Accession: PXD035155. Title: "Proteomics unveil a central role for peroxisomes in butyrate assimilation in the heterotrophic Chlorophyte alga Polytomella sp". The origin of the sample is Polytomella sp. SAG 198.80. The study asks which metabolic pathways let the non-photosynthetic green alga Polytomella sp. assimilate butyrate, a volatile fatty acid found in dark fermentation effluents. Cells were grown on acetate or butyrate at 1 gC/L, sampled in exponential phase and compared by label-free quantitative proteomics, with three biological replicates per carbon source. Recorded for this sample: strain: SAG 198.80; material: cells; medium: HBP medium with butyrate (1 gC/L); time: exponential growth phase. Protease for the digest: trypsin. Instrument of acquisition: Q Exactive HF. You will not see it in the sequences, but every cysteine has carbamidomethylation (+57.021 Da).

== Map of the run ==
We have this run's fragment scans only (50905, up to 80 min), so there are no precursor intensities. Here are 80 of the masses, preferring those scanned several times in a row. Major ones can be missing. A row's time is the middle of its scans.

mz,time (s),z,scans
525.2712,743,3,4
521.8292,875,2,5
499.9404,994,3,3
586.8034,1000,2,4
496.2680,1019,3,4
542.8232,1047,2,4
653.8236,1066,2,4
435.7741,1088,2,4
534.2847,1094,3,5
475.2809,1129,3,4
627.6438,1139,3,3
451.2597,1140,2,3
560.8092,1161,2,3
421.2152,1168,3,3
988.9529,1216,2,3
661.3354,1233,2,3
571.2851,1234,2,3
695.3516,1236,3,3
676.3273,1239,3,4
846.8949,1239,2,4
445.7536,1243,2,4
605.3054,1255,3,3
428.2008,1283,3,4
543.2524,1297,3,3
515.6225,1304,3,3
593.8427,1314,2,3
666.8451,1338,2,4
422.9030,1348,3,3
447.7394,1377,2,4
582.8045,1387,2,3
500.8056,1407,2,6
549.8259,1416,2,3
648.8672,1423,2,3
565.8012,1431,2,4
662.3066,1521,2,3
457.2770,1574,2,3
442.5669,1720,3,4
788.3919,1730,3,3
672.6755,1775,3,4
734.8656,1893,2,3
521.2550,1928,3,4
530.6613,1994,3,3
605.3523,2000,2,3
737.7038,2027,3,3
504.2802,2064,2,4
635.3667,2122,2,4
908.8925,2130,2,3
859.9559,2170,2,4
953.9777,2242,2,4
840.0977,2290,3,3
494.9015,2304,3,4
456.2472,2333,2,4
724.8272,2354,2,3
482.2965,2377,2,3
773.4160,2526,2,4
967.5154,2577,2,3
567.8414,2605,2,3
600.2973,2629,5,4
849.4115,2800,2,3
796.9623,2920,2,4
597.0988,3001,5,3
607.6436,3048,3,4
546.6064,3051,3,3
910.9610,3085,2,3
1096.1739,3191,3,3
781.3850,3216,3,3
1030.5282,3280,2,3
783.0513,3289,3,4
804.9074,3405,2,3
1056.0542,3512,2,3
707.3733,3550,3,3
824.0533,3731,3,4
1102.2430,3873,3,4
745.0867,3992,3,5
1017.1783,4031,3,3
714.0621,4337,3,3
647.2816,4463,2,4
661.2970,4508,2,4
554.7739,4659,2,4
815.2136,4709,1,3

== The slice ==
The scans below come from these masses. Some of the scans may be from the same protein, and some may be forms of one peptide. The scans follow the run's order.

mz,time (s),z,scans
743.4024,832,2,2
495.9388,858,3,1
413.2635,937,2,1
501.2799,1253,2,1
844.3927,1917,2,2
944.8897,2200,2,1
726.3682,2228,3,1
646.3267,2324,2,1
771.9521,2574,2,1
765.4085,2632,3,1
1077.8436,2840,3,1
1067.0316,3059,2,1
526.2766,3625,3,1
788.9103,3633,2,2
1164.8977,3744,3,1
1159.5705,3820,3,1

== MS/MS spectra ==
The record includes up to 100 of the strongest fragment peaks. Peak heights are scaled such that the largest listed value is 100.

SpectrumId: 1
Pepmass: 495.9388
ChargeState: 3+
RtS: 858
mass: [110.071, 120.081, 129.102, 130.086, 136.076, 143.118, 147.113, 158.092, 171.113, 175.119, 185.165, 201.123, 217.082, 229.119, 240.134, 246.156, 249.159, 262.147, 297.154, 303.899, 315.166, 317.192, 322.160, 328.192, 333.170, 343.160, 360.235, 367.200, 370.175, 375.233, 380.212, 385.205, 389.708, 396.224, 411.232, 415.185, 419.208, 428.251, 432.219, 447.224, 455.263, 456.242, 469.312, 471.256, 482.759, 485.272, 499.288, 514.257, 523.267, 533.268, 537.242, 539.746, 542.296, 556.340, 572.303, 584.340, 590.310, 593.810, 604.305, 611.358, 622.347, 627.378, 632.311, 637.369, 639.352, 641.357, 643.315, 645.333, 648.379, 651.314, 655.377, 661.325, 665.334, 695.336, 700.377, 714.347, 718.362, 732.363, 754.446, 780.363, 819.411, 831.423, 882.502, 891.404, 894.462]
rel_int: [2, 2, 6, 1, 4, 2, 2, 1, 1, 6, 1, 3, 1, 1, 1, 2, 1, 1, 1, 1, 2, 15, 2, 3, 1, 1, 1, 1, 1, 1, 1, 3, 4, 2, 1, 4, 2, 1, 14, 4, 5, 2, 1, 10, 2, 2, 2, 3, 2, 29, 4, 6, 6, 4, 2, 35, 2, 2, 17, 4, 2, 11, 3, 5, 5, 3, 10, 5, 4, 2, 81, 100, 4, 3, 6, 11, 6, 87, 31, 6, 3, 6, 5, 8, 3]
Assigned peaks: 175.119 y1, 246.156 y2, 317.192 y3, 432.219 y4, 533.268 y5, 604.305 y6, 661.325 y7, 732.363 y8, 831.423 y9, 315.166 b3, 471.256 b5, 584.340 b6, 655.377 b7, 328.192 b7²⁺, 754.446 b8, 882.502 b10, 158.092 y1-NH3, 643.315 y7-H2O, 322.160 y7-H2O²⁺, 714.347 y8-H2O, 297.154 b3-H2O, 396.224 b4-H2O, 637.369 b7-H2O, 627.378 a7, 143.118 internal GI-CO, 171.113 internal GI, 217.082 internal TD, 343.160 internal ADVG, 385.205 internal DVGI
Best match: KADVGIAVAGATDAAR
Reliability: very high, 99%

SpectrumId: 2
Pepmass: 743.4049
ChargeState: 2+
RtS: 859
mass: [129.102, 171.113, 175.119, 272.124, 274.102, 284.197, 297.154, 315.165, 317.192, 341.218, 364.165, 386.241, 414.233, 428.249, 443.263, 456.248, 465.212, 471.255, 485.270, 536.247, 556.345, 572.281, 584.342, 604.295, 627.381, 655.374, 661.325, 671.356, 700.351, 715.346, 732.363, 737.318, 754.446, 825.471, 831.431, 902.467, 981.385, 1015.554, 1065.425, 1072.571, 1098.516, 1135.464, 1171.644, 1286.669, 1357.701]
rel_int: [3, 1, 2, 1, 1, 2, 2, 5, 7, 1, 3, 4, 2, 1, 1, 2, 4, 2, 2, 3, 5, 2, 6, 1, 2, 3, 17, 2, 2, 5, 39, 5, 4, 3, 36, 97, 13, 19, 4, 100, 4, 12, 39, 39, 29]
The same neutral mass as scan 1, in a different charge state and at about the same time. The peaks in common include that scan's b6, b7, b8, y1, y3, y7, y8 and y9.
Assigned peaks: 175.119 y1, 317.192 y3, 661.325 y7, 732.363 y8, 831.431 y9, 902.467 y10, 1015.554 y11, 1072.571 y12, 1171.644 y13, 1286.669 y14, 1357.701 y15, 315.165 b3, 414.233 b4, 471.255 b5, 584.342 b6, 655.374 b7, 754.446 b8, 297.154 b3-H2O, 386.241 a4, 443.263 a5, 556.345 a6, 627.381 a7, 171.113 internal GI, 272.124 internal DVG, 284.197 internal IAV, 341.218 internal VGIA
Best match: KADVGIAVAGATDAAR
Reliability: very high, 99%

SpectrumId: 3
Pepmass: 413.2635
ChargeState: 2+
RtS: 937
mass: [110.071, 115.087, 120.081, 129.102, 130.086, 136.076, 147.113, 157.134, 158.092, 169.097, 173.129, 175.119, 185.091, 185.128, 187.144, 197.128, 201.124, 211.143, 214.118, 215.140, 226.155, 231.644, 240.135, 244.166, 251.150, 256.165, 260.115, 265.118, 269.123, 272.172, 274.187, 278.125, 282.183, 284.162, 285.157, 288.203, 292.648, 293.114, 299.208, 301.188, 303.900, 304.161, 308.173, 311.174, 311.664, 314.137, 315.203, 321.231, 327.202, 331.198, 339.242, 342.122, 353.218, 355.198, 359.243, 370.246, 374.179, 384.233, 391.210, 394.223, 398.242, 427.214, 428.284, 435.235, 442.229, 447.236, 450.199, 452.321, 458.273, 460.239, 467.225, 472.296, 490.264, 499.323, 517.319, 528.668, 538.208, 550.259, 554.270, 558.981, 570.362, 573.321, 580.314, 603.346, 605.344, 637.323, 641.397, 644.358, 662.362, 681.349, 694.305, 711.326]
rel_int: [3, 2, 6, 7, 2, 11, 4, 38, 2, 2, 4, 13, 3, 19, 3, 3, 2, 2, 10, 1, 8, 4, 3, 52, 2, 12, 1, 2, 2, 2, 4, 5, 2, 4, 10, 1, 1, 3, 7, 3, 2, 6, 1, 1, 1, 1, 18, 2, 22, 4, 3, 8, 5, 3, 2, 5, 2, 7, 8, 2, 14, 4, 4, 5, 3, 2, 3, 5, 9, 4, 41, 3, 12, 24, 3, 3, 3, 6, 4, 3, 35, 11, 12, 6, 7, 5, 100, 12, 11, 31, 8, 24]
Assigned peaks: 147.113 y1, 244.166 y2, 315.203 y3, 428.284 y4, 499.323 y5, 570.362 y6, 641.397 y7, 185.128 b2, 256.165 b3, 327.202 b4, 398.242 b5, 129.102 y1-H2O, 130.086 y1-NH3, 226.155 y2-H2O, 157.134 a2, 299.208 a4, 370.246 a5, 169.097 internal AP, 214.118 internal AAA, 282.183 internal LAP, 353.218 internal ALAP
Best match: ALAAALAPK
Reliability: very high, 99%

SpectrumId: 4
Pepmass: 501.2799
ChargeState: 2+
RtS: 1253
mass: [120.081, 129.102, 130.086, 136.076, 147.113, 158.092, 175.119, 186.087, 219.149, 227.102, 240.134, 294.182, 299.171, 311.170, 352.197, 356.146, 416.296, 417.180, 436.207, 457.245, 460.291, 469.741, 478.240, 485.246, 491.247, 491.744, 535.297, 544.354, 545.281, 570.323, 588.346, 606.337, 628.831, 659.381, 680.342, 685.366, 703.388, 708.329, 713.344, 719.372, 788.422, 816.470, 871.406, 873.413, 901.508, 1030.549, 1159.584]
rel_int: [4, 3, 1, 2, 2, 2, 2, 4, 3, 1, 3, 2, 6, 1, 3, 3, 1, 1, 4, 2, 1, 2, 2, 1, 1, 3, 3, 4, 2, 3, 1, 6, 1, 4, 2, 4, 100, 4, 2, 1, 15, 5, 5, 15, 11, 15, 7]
Assigned peaks: 175.119 y1, 535.297 y5, 606.337 y6, 703.388 y7, 352.197 y7²⁺, 816.470 y8, 186.087 b2, 299.171 b3, 158.092 a2, 240.134 internal PAA, 311.170 internal PAAA, 120.081 imm. F
Best match: NAIPAAAFAR
Reliability: very high, 99%
Probable co-eluting peptide: FVPEEIEDQKLR (3+), giving 416.296 y3, 544.354 y4, 659.381 y5, 788.422 y6, 901.508 y7, 1030.549 y8

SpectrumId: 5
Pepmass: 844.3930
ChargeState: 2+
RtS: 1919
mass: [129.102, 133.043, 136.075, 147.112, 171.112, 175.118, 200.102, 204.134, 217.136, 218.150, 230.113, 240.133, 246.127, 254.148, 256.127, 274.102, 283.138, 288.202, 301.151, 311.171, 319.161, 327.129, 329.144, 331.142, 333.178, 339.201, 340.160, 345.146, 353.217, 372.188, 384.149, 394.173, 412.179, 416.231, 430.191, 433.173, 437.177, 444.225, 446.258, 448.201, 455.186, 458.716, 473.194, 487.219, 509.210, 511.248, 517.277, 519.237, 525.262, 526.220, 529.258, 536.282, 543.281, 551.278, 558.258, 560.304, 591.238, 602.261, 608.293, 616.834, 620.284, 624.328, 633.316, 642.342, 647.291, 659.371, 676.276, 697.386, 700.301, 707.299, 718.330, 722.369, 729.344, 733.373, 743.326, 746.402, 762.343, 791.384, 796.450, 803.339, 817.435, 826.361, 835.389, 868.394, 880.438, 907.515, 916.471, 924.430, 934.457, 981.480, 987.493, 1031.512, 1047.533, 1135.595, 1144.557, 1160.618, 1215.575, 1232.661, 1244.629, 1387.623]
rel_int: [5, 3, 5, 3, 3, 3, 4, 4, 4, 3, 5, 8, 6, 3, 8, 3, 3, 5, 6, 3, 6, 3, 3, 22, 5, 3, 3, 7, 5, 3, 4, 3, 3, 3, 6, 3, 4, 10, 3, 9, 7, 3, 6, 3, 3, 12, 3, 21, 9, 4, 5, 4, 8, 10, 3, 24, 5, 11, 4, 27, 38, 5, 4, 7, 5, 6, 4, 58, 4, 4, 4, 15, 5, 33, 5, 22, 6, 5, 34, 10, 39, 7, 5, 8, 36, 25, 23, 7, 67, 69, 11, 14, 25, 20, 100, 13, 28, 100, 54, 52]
Assigned peaks: 147.112 y1, 204.134 y2, 319.161 y3, 448.201 y4, 519.237 y5, 620.284 y6, 733.373 y7, 880.438 y8, 981.480 y9, 1144.557 y10, 1215.575 y11, 608.293 y11²⁺, 1387.623 y13, 200.102 b3, 301.151 b4, 473.194 b6, 707.299 b8, 129.102 y1-H2O, 430.191 y4-H2O, 283.138 b4-H2O, 340.160 b5-H2O, 455.186 b6-H2O, 526.220 b7-H2O, 835.389 prec-H2O²⁺, 230.113 internal GAT, 274.102 internal TGD, 136.075 imm. Y
Best match: AGATGDAYTFLTAEDGK
Reliability: very high, 99%

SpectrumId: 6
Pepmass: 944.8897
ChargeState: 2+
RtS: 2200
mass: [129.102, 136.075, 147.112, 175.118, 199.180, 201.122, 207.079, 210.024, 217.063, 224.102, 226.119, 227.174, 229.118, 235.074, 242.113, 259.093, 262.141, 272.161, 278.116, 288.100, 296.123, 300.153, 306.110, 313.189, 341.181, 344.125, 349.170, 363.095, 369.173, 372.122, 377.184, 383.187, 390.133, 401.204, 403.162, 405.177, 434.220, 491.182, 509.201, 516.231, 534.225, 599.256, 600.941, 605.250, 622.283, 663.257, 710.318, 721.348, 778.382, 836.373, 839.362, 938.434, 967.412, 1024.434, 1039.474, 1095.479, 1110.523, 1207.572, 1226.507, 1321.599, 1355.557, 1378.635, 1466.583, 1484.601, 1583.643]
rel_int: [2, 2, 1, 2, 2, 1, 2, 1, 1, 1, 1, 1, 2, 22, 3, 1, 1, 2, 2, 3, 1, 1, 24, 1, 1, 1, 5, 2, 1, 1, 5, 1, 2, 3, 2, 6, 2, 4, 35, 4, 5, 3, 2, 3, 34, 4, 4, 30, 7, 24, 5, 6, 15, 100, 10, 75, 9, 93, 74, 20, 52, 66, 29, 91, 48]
Assigned peaks: 147.112 y1, 262.141 y2, 349.170 y3, 509.201 y4, 622.283 y5, 721.348 y6, 836.373 y7, 967.412 y8, 1024.434 y9, 1095.479 y10, 1226.507 y11, 1355.557 y12, 1484.601 y13, 1583.643 y14, 235.074 b2, 306.110 b3, 405.177 b4, 534.225 b5, 663.257 b6, 129.102 y1-H2O, 491.182 y4-H2O, 605.250 y5-NH3, 1466.583 y13-H2O, 217.063 b2-H2O, 242.113 b3-CH4SO, 288.100 b3-H2O, 341.181 b4-CH4SO, 207.079 a2, 278.116 a3, 377.184 a4, 201.122 internal VE-CO, 229.118 internal VE, 259.093 internal EE, 300.153 internal AVE, 363.095 internal CSD, 372.122 internal EEM-H2O, 390.133 internal EEM, 403.162 internal GMDV
Best match: M[+15.9949]SAVEEMAGMDVLCSDK
Reliability: very high, 99%

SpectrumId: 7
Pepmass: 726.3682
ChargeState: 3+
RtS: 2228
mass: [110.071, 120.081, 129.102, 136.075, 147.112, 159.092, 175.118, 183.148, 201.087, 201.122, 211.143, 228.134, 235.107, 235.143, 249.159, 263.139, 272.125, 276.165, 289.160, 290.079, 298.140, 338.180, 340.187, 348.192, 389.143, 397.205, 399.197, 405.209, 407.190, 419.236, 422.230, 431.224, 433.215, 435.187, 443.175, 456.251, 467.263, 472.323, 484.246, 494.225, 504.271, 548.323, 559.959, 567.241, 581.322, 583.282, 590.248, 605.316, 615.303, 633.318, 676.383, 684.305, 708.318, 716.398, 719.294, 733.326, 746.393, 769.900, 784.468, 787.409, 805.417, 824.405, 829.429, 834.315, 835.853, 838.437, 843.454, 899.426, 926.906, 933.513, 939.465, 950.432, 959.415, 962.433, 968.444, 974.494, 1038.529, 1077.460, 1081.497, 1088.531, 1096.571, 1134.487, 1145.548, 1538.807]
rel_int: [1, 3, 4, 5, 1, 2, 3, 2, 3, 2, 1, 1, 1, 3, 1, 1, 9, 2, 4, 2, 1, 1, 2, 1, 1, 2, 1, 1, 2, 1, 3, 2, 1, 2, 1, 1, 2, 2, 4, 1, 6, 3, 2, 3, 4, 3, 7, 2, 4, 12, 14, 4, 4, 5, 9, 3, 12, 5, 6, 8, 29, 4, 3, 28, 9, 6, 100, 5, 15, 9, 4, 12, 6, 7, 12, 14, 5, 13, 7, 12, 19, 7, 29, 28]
Assigned peaks: 175.118 y1, 276.165 y2, 405.209 y3, 504.271 y4, 633.318 y5, 746.393 y6, 843.454 y7, 422.230 y7²⁺, 974.494 y8, 1145.548 y10, 201.087 b2, 272.125 b3, 435.187 b4, 1088.531 b11, 615.303 y5-H2O, 407.190 a4, 340.187 internal PIE, 348.192 internal AYI, 399.197 internal NLGN, 136.075 imm. Y
Best match: AEAYIAGQNLGNMPIEVETR with an M+1 precursor
Reliability: high, 85%

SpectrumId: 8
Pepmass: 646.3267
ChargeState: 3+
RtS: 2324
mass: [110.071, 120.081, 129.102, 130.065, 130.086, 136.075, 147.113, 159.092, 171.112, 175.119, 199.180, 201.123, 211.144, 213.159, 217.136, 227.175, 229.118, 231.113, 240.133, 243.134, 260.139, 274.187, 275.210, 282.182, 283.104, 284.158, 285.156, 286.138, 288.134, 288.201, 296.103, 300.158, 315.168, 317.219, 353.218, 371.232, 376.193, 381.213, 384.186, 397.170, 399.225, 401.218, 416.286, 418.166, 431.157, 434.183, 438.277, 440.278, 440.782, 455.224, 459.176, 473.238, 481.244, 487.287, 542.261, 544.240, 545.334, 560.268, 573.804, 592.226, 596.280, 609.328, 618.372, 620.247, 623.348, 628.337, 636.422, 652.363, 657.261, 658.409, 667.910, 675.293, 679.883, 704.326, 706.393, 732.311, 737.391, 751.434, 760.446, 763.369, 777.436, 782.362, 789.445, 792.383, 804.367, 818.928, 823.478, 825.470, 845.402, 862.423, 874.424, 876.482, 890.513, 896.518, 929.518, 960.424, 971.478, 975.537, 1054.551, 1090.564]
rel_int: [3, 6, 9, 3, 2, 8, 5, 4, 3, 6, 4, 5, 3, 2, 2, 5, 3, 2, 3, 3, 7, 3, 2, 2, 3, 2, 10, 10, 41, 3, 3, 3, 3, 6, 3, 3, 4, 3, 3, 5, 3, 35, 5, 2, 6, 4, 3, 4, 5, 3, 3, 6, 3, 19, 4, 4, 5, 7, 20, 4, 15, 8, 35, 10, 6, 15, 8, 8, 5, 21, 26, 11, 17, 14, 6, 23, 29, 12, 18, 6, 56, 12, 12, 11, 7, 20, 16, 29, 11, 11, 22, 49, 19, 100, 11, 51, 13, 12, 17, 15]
Assigned peaks: 147.113 y1, 317.219 y3, 416.286 y4, 545.334 y5, 658.409 y6, 789.445 y7, 876.482 y8, 975.537 y9, 1090.564 y10, 315.168 b3, 473.238 b5, 560.268 b6, 675.293 b7, 732.311 b8, 845.402 b9, 960.424 b10, 129.102 y1-H2O, 130.086 y1-NH3, 384.186 b4-H2O, 455.224 b5-H2O, 542.261 b6-H2O, 286.138 internal DGI, 399.225 internal EVAV
Best match: KDASASDGIDVSMLEVAVK with an M+2 precursor
Reliability: very high, 99%

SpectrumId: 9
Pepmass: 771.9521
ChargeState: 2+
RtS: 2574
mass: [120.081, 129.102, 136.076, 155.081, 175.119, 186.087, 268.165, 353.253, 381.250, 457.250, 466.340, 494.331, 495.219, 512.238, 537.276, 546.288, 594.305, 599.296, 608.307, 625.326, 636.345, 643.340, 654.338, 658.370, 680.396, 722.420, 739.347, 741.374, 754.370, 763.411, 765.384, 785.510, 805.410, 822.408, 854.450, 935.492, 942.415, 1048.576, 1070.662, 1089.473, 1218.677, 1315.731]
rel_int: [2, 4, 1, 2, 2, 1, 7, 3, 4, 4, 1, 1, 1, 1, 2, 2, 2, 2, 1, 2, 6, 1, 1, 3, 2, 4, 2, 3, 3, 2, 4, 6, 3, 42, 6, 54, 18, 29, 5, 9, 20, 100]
Assigned peaks: 175.119 y1, 537.276 y5, 636.345 y6, 765.384 y7, 822.408 y8, 935.492 y9, 1048.576 y10, 1218.677 y12, 1315.731 y13, 658.370 y13²⁺, 722.420 y14²⁺, 381.250 b8-NH3²⁺, 155.081 internal PG, 268.165 internal PGL, 494.331 internal PGLIL, 120.081 imm. F
Best match: VKPGLILGEVFGSAR
Reliability: very high, 99%

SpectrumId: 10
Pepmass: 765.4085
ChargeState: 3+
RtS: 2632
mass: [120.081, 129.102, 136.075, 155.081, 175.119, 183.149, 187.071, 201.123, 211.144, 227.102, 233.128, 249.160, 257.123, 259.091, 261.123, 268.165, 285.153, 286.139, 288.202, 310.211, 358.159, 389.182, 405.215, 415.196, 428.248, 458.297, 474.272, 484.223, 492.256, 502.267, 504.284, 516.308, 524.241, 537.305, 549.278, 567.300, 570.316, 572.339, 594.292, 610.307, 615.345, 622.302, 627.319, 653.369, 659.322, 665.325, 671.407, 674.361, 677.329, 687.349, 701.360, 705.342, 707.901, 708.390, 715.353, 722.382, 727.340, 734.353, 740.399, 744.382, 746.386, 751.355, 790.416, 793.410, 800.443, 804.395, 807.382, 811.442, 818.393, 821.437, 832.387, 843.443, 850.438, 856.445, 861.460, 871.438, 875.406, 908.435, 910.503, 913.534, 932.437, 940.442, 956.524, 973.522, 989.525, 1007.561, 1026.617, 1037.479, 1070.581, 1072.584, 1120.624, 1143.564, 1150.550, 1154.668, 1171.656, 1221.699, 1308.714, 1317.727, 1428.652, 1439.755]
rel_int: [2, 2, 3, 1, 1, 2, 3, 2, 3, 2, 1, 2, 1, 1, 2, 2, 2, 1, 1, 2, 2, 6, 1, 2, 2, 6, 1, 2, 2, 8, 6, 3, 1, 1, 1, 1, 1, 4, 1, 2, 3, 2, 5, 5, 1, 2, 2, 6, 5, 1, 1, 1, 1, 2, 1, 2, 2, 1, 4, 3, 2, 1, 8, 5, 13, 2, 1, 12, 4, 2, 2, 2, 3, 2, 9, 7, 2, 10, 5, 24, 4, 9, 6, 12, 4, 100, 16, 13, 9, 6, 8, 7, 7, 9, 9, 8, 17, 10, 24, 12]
Assigned peaks: 516.308 y5, 653.369 y6, 740.399 y7, 811.442 y8, 910.503 y9, 1007.561 y10, 504.284 y10²⁺, 1221.699 y12, 1308.714 y13, 1439.755 y14, 187.071 b2, 286.139 b3, 129.102 y1-H2O, 201.123 y2-NH3, 722.382 y7-H2O, 524.241 b6-H2O, 257.123 internal GQA, 268.165 internal PVA, 285.153 internal VGQ, 310.211 internal IPV, 492.256 internal PVASH, 549.278 internal PVASHG
Best match: GEVGQALSLMSTIPVASHGQLAK
Reliability: very high, 99%

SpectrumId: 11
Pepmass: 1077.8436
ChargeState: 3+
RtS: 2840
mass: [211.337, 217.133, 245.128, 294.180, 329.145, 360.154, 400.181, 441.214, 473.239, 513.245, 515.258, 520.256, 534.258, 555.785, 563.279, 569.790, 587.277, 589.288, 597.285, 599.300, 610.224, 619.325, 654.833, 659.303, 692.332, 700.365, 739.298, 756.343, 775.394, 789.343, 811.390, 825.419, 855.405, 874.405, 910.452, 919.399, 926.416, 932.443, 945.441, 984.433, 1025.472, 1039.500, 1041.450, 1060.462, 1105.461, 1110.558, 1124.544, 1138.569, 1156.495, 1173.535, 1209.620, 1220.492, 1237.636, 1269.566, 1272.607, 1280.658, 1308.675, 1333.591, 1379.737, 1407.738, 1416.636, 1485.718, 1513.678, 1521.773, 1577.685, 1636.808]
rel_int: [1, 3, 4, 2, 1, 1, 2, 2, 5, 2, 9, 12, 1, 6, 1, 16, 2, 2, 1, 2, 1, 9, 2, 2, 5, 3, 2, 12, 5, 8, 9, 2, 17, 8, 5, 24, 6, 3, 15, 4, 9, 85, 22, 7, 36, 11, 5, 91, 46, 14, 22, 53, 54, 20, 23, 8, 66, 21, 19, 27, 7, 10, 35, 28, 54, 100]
Assigned peaks: no assignments
Best match: unassigned

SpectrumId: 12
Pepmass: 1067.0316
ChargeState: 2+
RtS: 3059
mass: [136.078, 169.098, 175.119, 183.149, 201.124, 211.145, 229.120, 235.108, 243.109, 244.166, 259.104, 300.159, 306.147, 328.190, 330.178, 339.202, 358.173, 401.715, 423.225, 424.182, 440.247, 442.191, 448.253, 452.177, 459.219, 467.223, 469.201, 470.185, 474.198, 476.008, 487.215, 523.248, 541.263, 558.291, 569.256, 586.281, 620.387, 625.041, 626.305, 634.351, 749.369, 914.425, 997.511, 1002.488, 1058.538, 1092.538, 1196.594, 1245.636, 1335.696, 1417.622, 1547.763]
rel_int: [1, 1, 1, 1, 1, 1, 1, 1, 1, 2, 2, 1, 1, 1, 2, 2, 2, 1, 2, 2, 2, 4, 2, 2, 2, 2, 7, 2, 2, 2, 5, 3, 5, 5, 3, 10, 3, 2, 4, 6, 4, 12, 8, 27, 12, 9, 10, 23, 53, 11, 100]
Assigned peaks: 244.166 y2, 448.253 y4, 634.351 y6, 749.369 y7, 997.511 y9, 1335.696 y12, 1547.763 y14, 229.120 b2, 487.215 b5, 586.281 b6, 469.201 b5-H2O, 470.185 b5-NH3, 569.256 b6-NH3, 201.124 a2, 459.219 a5, 558.291 a6, 183.149 internal PL-CO, 211.145 internal PL, 259.104 internal GSN, 339.202 internal PLQ, 358.173 internal GSNV, 423.225 internal PDPL, 440.247 internal PLQT
Best match: VEGSNVPDPLQTFDSVGFPK
Reliability: high, 90%

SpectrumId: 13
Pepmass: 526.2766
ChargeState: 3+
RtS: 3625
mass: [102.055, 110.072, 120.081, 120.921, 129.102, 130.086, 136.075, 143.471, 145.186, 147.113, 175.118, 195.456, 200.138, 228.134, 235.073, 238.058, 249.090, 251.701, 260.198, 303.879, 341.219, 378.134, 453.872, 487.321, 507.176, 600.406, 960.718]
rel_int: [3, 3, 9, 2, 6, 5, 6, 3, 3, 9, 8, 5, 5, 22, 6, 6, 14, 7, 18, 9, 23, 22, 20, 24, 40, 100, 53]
Assigned peaks: 147.113 y1, 260.198 y2, 487.321 y4, 600.406 y5, 249.090 b2, 378.134 b3, 507.176 b4, 129.102 y1-H2O, 130.086 y1-NH3, 200.138 internal LN-CO, 228.134 internal LN, 341.219 internal ILN, 102.055 imm. E
Best match: TM[+15.9949]EELDEILNILK
Reliability: very high, 99%

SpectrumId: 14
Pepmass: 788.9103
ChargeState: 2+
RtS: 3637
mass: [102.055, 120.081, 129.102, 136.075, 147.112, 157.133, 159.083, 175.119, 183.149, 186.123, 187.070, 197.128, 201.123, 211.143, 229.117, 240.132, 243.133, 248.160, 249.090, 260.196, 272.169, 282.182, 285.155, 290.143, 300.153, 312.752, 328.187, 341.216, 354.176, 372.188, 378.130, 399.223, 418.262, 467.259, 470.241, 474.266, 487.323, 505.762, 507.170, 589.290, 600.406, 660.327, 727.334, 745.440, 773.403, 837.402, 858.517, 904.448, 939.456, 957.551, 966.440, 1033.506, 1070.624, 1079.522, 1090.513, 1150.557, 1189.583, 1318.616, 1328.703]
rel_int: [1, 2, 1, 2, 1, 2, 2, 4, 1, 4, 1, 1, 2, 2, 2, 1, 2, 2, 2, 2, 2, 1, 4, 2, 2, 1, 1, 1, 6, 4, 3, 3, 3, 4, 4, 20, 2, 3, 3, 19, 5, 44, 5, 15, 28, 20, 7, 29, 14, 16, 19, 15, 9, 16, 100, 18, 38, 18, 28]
The same neutral mass as scan 13, at another charge and at about the same time. Shared peaks include scan 13's b2, b3, b4, y1, y2, y4 and y5.
Assigned peaks: 147.112 y1, 260.196 y2, 487.323 y4, 600.406 y5, 957.551 y8, 249.090 b2, 378.130 b3, 507.170 b4, 1090.513 b9, 129.102 y1-H2O, 341.216 internal ILN, 102.055 imm. E
Best match: TM[+15.9949]EELDEILNILK
Reliability: very high, 99%

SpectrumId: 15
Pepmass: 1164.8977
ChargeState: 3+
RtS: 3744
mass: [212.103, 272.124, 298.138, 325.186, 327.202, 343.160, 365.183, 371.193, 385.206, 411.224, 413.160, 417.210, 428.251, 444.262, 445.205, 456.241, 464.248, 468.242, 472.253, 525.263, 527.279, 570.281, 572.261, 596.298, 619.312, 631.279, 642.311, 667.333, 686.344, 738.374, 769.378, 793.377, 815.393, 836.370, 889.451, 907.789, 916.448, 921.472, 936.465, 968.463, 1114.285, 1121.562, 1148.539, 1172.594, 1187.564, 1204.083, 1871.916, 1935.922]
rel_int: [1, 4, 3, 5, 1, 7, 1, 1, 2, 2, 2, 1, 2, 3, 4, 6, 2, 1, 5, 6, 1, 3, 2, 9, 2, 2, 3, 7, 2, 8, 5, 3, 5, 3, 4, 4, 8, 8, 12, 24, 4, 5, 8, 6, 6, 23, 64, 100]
Assigned peaks: 365.183 y3, 464.248 y4, 793.377 y7, 921.472 y8, 1121.562 y10, 1935.922 y18, 968.463 y18²⁺, 1204.083 y22²⁺, 272.124 b3, 343.160 b4, 456.241 b5, 527.279 b6, 642.311 b7, 1871.916 y18-CH4SO, 936.465 y18-CH4SO²⁺, 428.251 a5, 212.103 internal PN, 298.138 internal PAE, 325.186 internal PNL, 371.193 internal ALAD, 385.206 internal AEAL, 445.205 internal PAEF, 472.253 internal FPNL
Best match: AAEALADPAEFPNLFPGFAEALEAEKEAEVM[+15.9949]AK
Reliability: high, 90%

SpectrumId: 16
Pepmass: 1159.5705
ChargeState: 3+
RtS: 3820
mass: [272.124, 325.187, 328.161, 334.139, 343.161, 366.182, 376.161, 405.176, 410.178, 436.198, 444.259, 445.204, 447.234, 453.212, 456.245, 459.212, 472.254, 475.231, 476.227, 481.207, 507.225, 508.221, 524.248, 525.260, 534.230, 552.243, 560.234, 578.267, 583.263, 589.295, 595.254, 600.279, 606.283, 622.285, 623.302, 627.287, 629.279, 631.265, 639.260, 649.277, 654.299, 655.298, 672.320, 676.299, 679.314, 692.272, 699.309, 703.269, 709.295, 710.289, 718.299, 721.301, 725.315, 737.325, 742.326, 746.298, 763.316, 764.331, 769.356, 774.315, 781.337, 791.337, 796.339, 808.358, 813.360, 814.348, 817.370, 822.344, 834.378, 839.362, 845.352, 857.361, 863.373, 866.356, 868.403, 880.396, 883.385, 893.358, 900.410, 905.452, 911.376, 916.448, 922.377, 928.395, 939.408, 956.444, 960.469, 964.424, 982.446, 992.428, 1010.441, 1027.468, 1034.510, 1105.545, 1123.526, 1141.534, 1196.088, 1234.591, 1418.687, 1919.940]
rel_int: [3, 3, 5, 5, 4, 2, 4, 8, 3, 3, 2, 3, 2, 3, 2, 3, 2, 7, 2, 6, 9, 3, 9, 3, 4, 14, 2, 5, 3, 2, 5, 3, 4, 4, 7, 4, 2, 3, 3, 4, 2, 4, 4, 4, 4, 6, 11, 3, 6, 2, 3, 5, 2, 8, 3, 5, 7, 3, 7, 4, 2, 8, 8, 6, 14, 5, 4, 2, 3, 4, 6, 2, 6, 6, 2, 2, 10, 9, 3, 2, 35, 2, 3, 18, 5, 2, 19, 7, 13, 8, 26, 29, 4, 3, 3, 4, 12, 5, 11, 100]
Relative to scan 15, this peptide measures about 15.98 Da lighter. Recurring here: scan 15's b3, b4 and b5. Moved by the same mass, divided by the ion's charge: scan 15's y18 to 1919.940, y18²⁺ to 960.469, y22²⁺ to 1196.088.
Assigned peaks: 1034.510 y9, 1105.545 y10, 1234.591 y11, 1418.687 y13, 1919.940 y18, 960.469 y18²⁺, 1196.088 y22²⁺, 272.124 b3, 343.161 b4, 456.245 b5, 325.187 internal PNL, 405.176 internal GFAE, 445.204 internal PAEF, 472.254 internal FPNL
Best match: AAEALADPAEFPNLFPGFAEALEAEKEAEVMAK
Reliability: high, 90%

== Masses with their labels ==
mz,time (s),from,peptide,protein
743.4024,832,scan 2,KADVGIAVAGATDAAR,Plasma membrane ATPase (A0A7S0V2Q9)
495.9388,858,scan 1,KADVGIAVAGATDAAR,Plasma membrane ATPase (A0A7S0V2Q9)
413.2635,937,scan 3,ALAAALAPK,Plasma membrane ATPase (A0A7S0V2Q9)
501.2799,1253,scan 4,NAIPAAAFAR,RNA polymerase II-associated protein 3 (A0A7S0VJ50)
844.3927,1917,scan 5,AGATGDAYTFLTAEDGK,RNA helicase (A0A7S0YC64)
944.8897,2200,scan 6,M[+15.9949]SAVEEMAGMDVLCSDK,Plasma membrane ATPase (A0A7S0V2Q9)
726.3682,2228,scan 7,AEAYIAGQNLGNMPIEVETR with an M+1 precursor,Nicotinate-nucleotide pyrophosphorylase [carboxylating] (A0A7S0USH4)
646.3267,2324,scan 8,KDASASDGIDVSMLEVAVK with an M+2 precursor,Nicotinate-nucleotide pyrophosphorylase [carboxylating] (A0A7S0USH4)
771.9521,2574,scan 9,VKPGLILGEVFGSAR,Nicotinate-nucleotide pyrophosphorylase [carboxylating] (A0A7S0USH4)
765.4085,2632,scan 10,GEVGQALSLMSTIPVASHGQLAK,RNA polymerase II-associated protein 3 (A0A7S0VJ50)
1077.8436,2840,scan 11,not assigned,-
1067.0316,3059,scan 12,VEGSNVPDPLQTFDSVGFPK,RNA helicase (A0A7S0YC64)
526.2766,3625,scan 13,TM[+15.9949]EELDEILNILK,Nicotinate-nucleotide pyrophosphorylase [carboxylating] (A0A7S0USH4)
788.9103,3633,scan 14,TM[+15.9949]EELDEILNILK,Nicotinate-nucleotide pyrophosphorylase [carboxylating] (A0A7S0USH4)
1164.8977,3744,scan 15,AAEALADPAEFPNLFPGFAEALEAEKEAEVM[+15.9949]AK,RNA polymerase II-associated protein 3 (A0A7S0VJ50)
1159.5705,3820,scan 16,AAEALADPAEFPNLFPGFAEALEAEKEAEVMAK,RNA polymerase II-associated protein 3 (A0A7S0VJ50)

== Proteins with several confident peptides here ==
- Scans 1, 2, 3 and 6: 3 peptides of Plasma membrane ATPase (PPAR00522_LOCUS13731, A0A7S0V2Q9, Polytomella parva). These scans cover residues 122-130, 326-342 and 609-624 of its 1122 residues.
- Scans 4, 10, 15 and 16: 3 peptides of RNA polymerase II-associated protein 3 (PPAR00522_LOCUS19014, A0A7S0VJ50, Polytomella parva). These scans cover residues 102-124 and 285-327 of its 912 residues.
- Scans 5 and 12: 2 peptides of RNA helicase (PPAR00522_LOCUS8497, A0A7S0YC64, Polytomella parva). These scans cover residues 132-151 and 482-498 of its 543 residues.
- Scans 7, 8, 9, 13 and 14: 4 peptides of Nicotinate-nucleotide pyrophosphorylase [carboxylating] (PPAR00522_LOCUS2048, A0A7S0USH4, Polytomella parva). These scans cover residues 89-103, 196-228 and 252-270 of its 322 residues.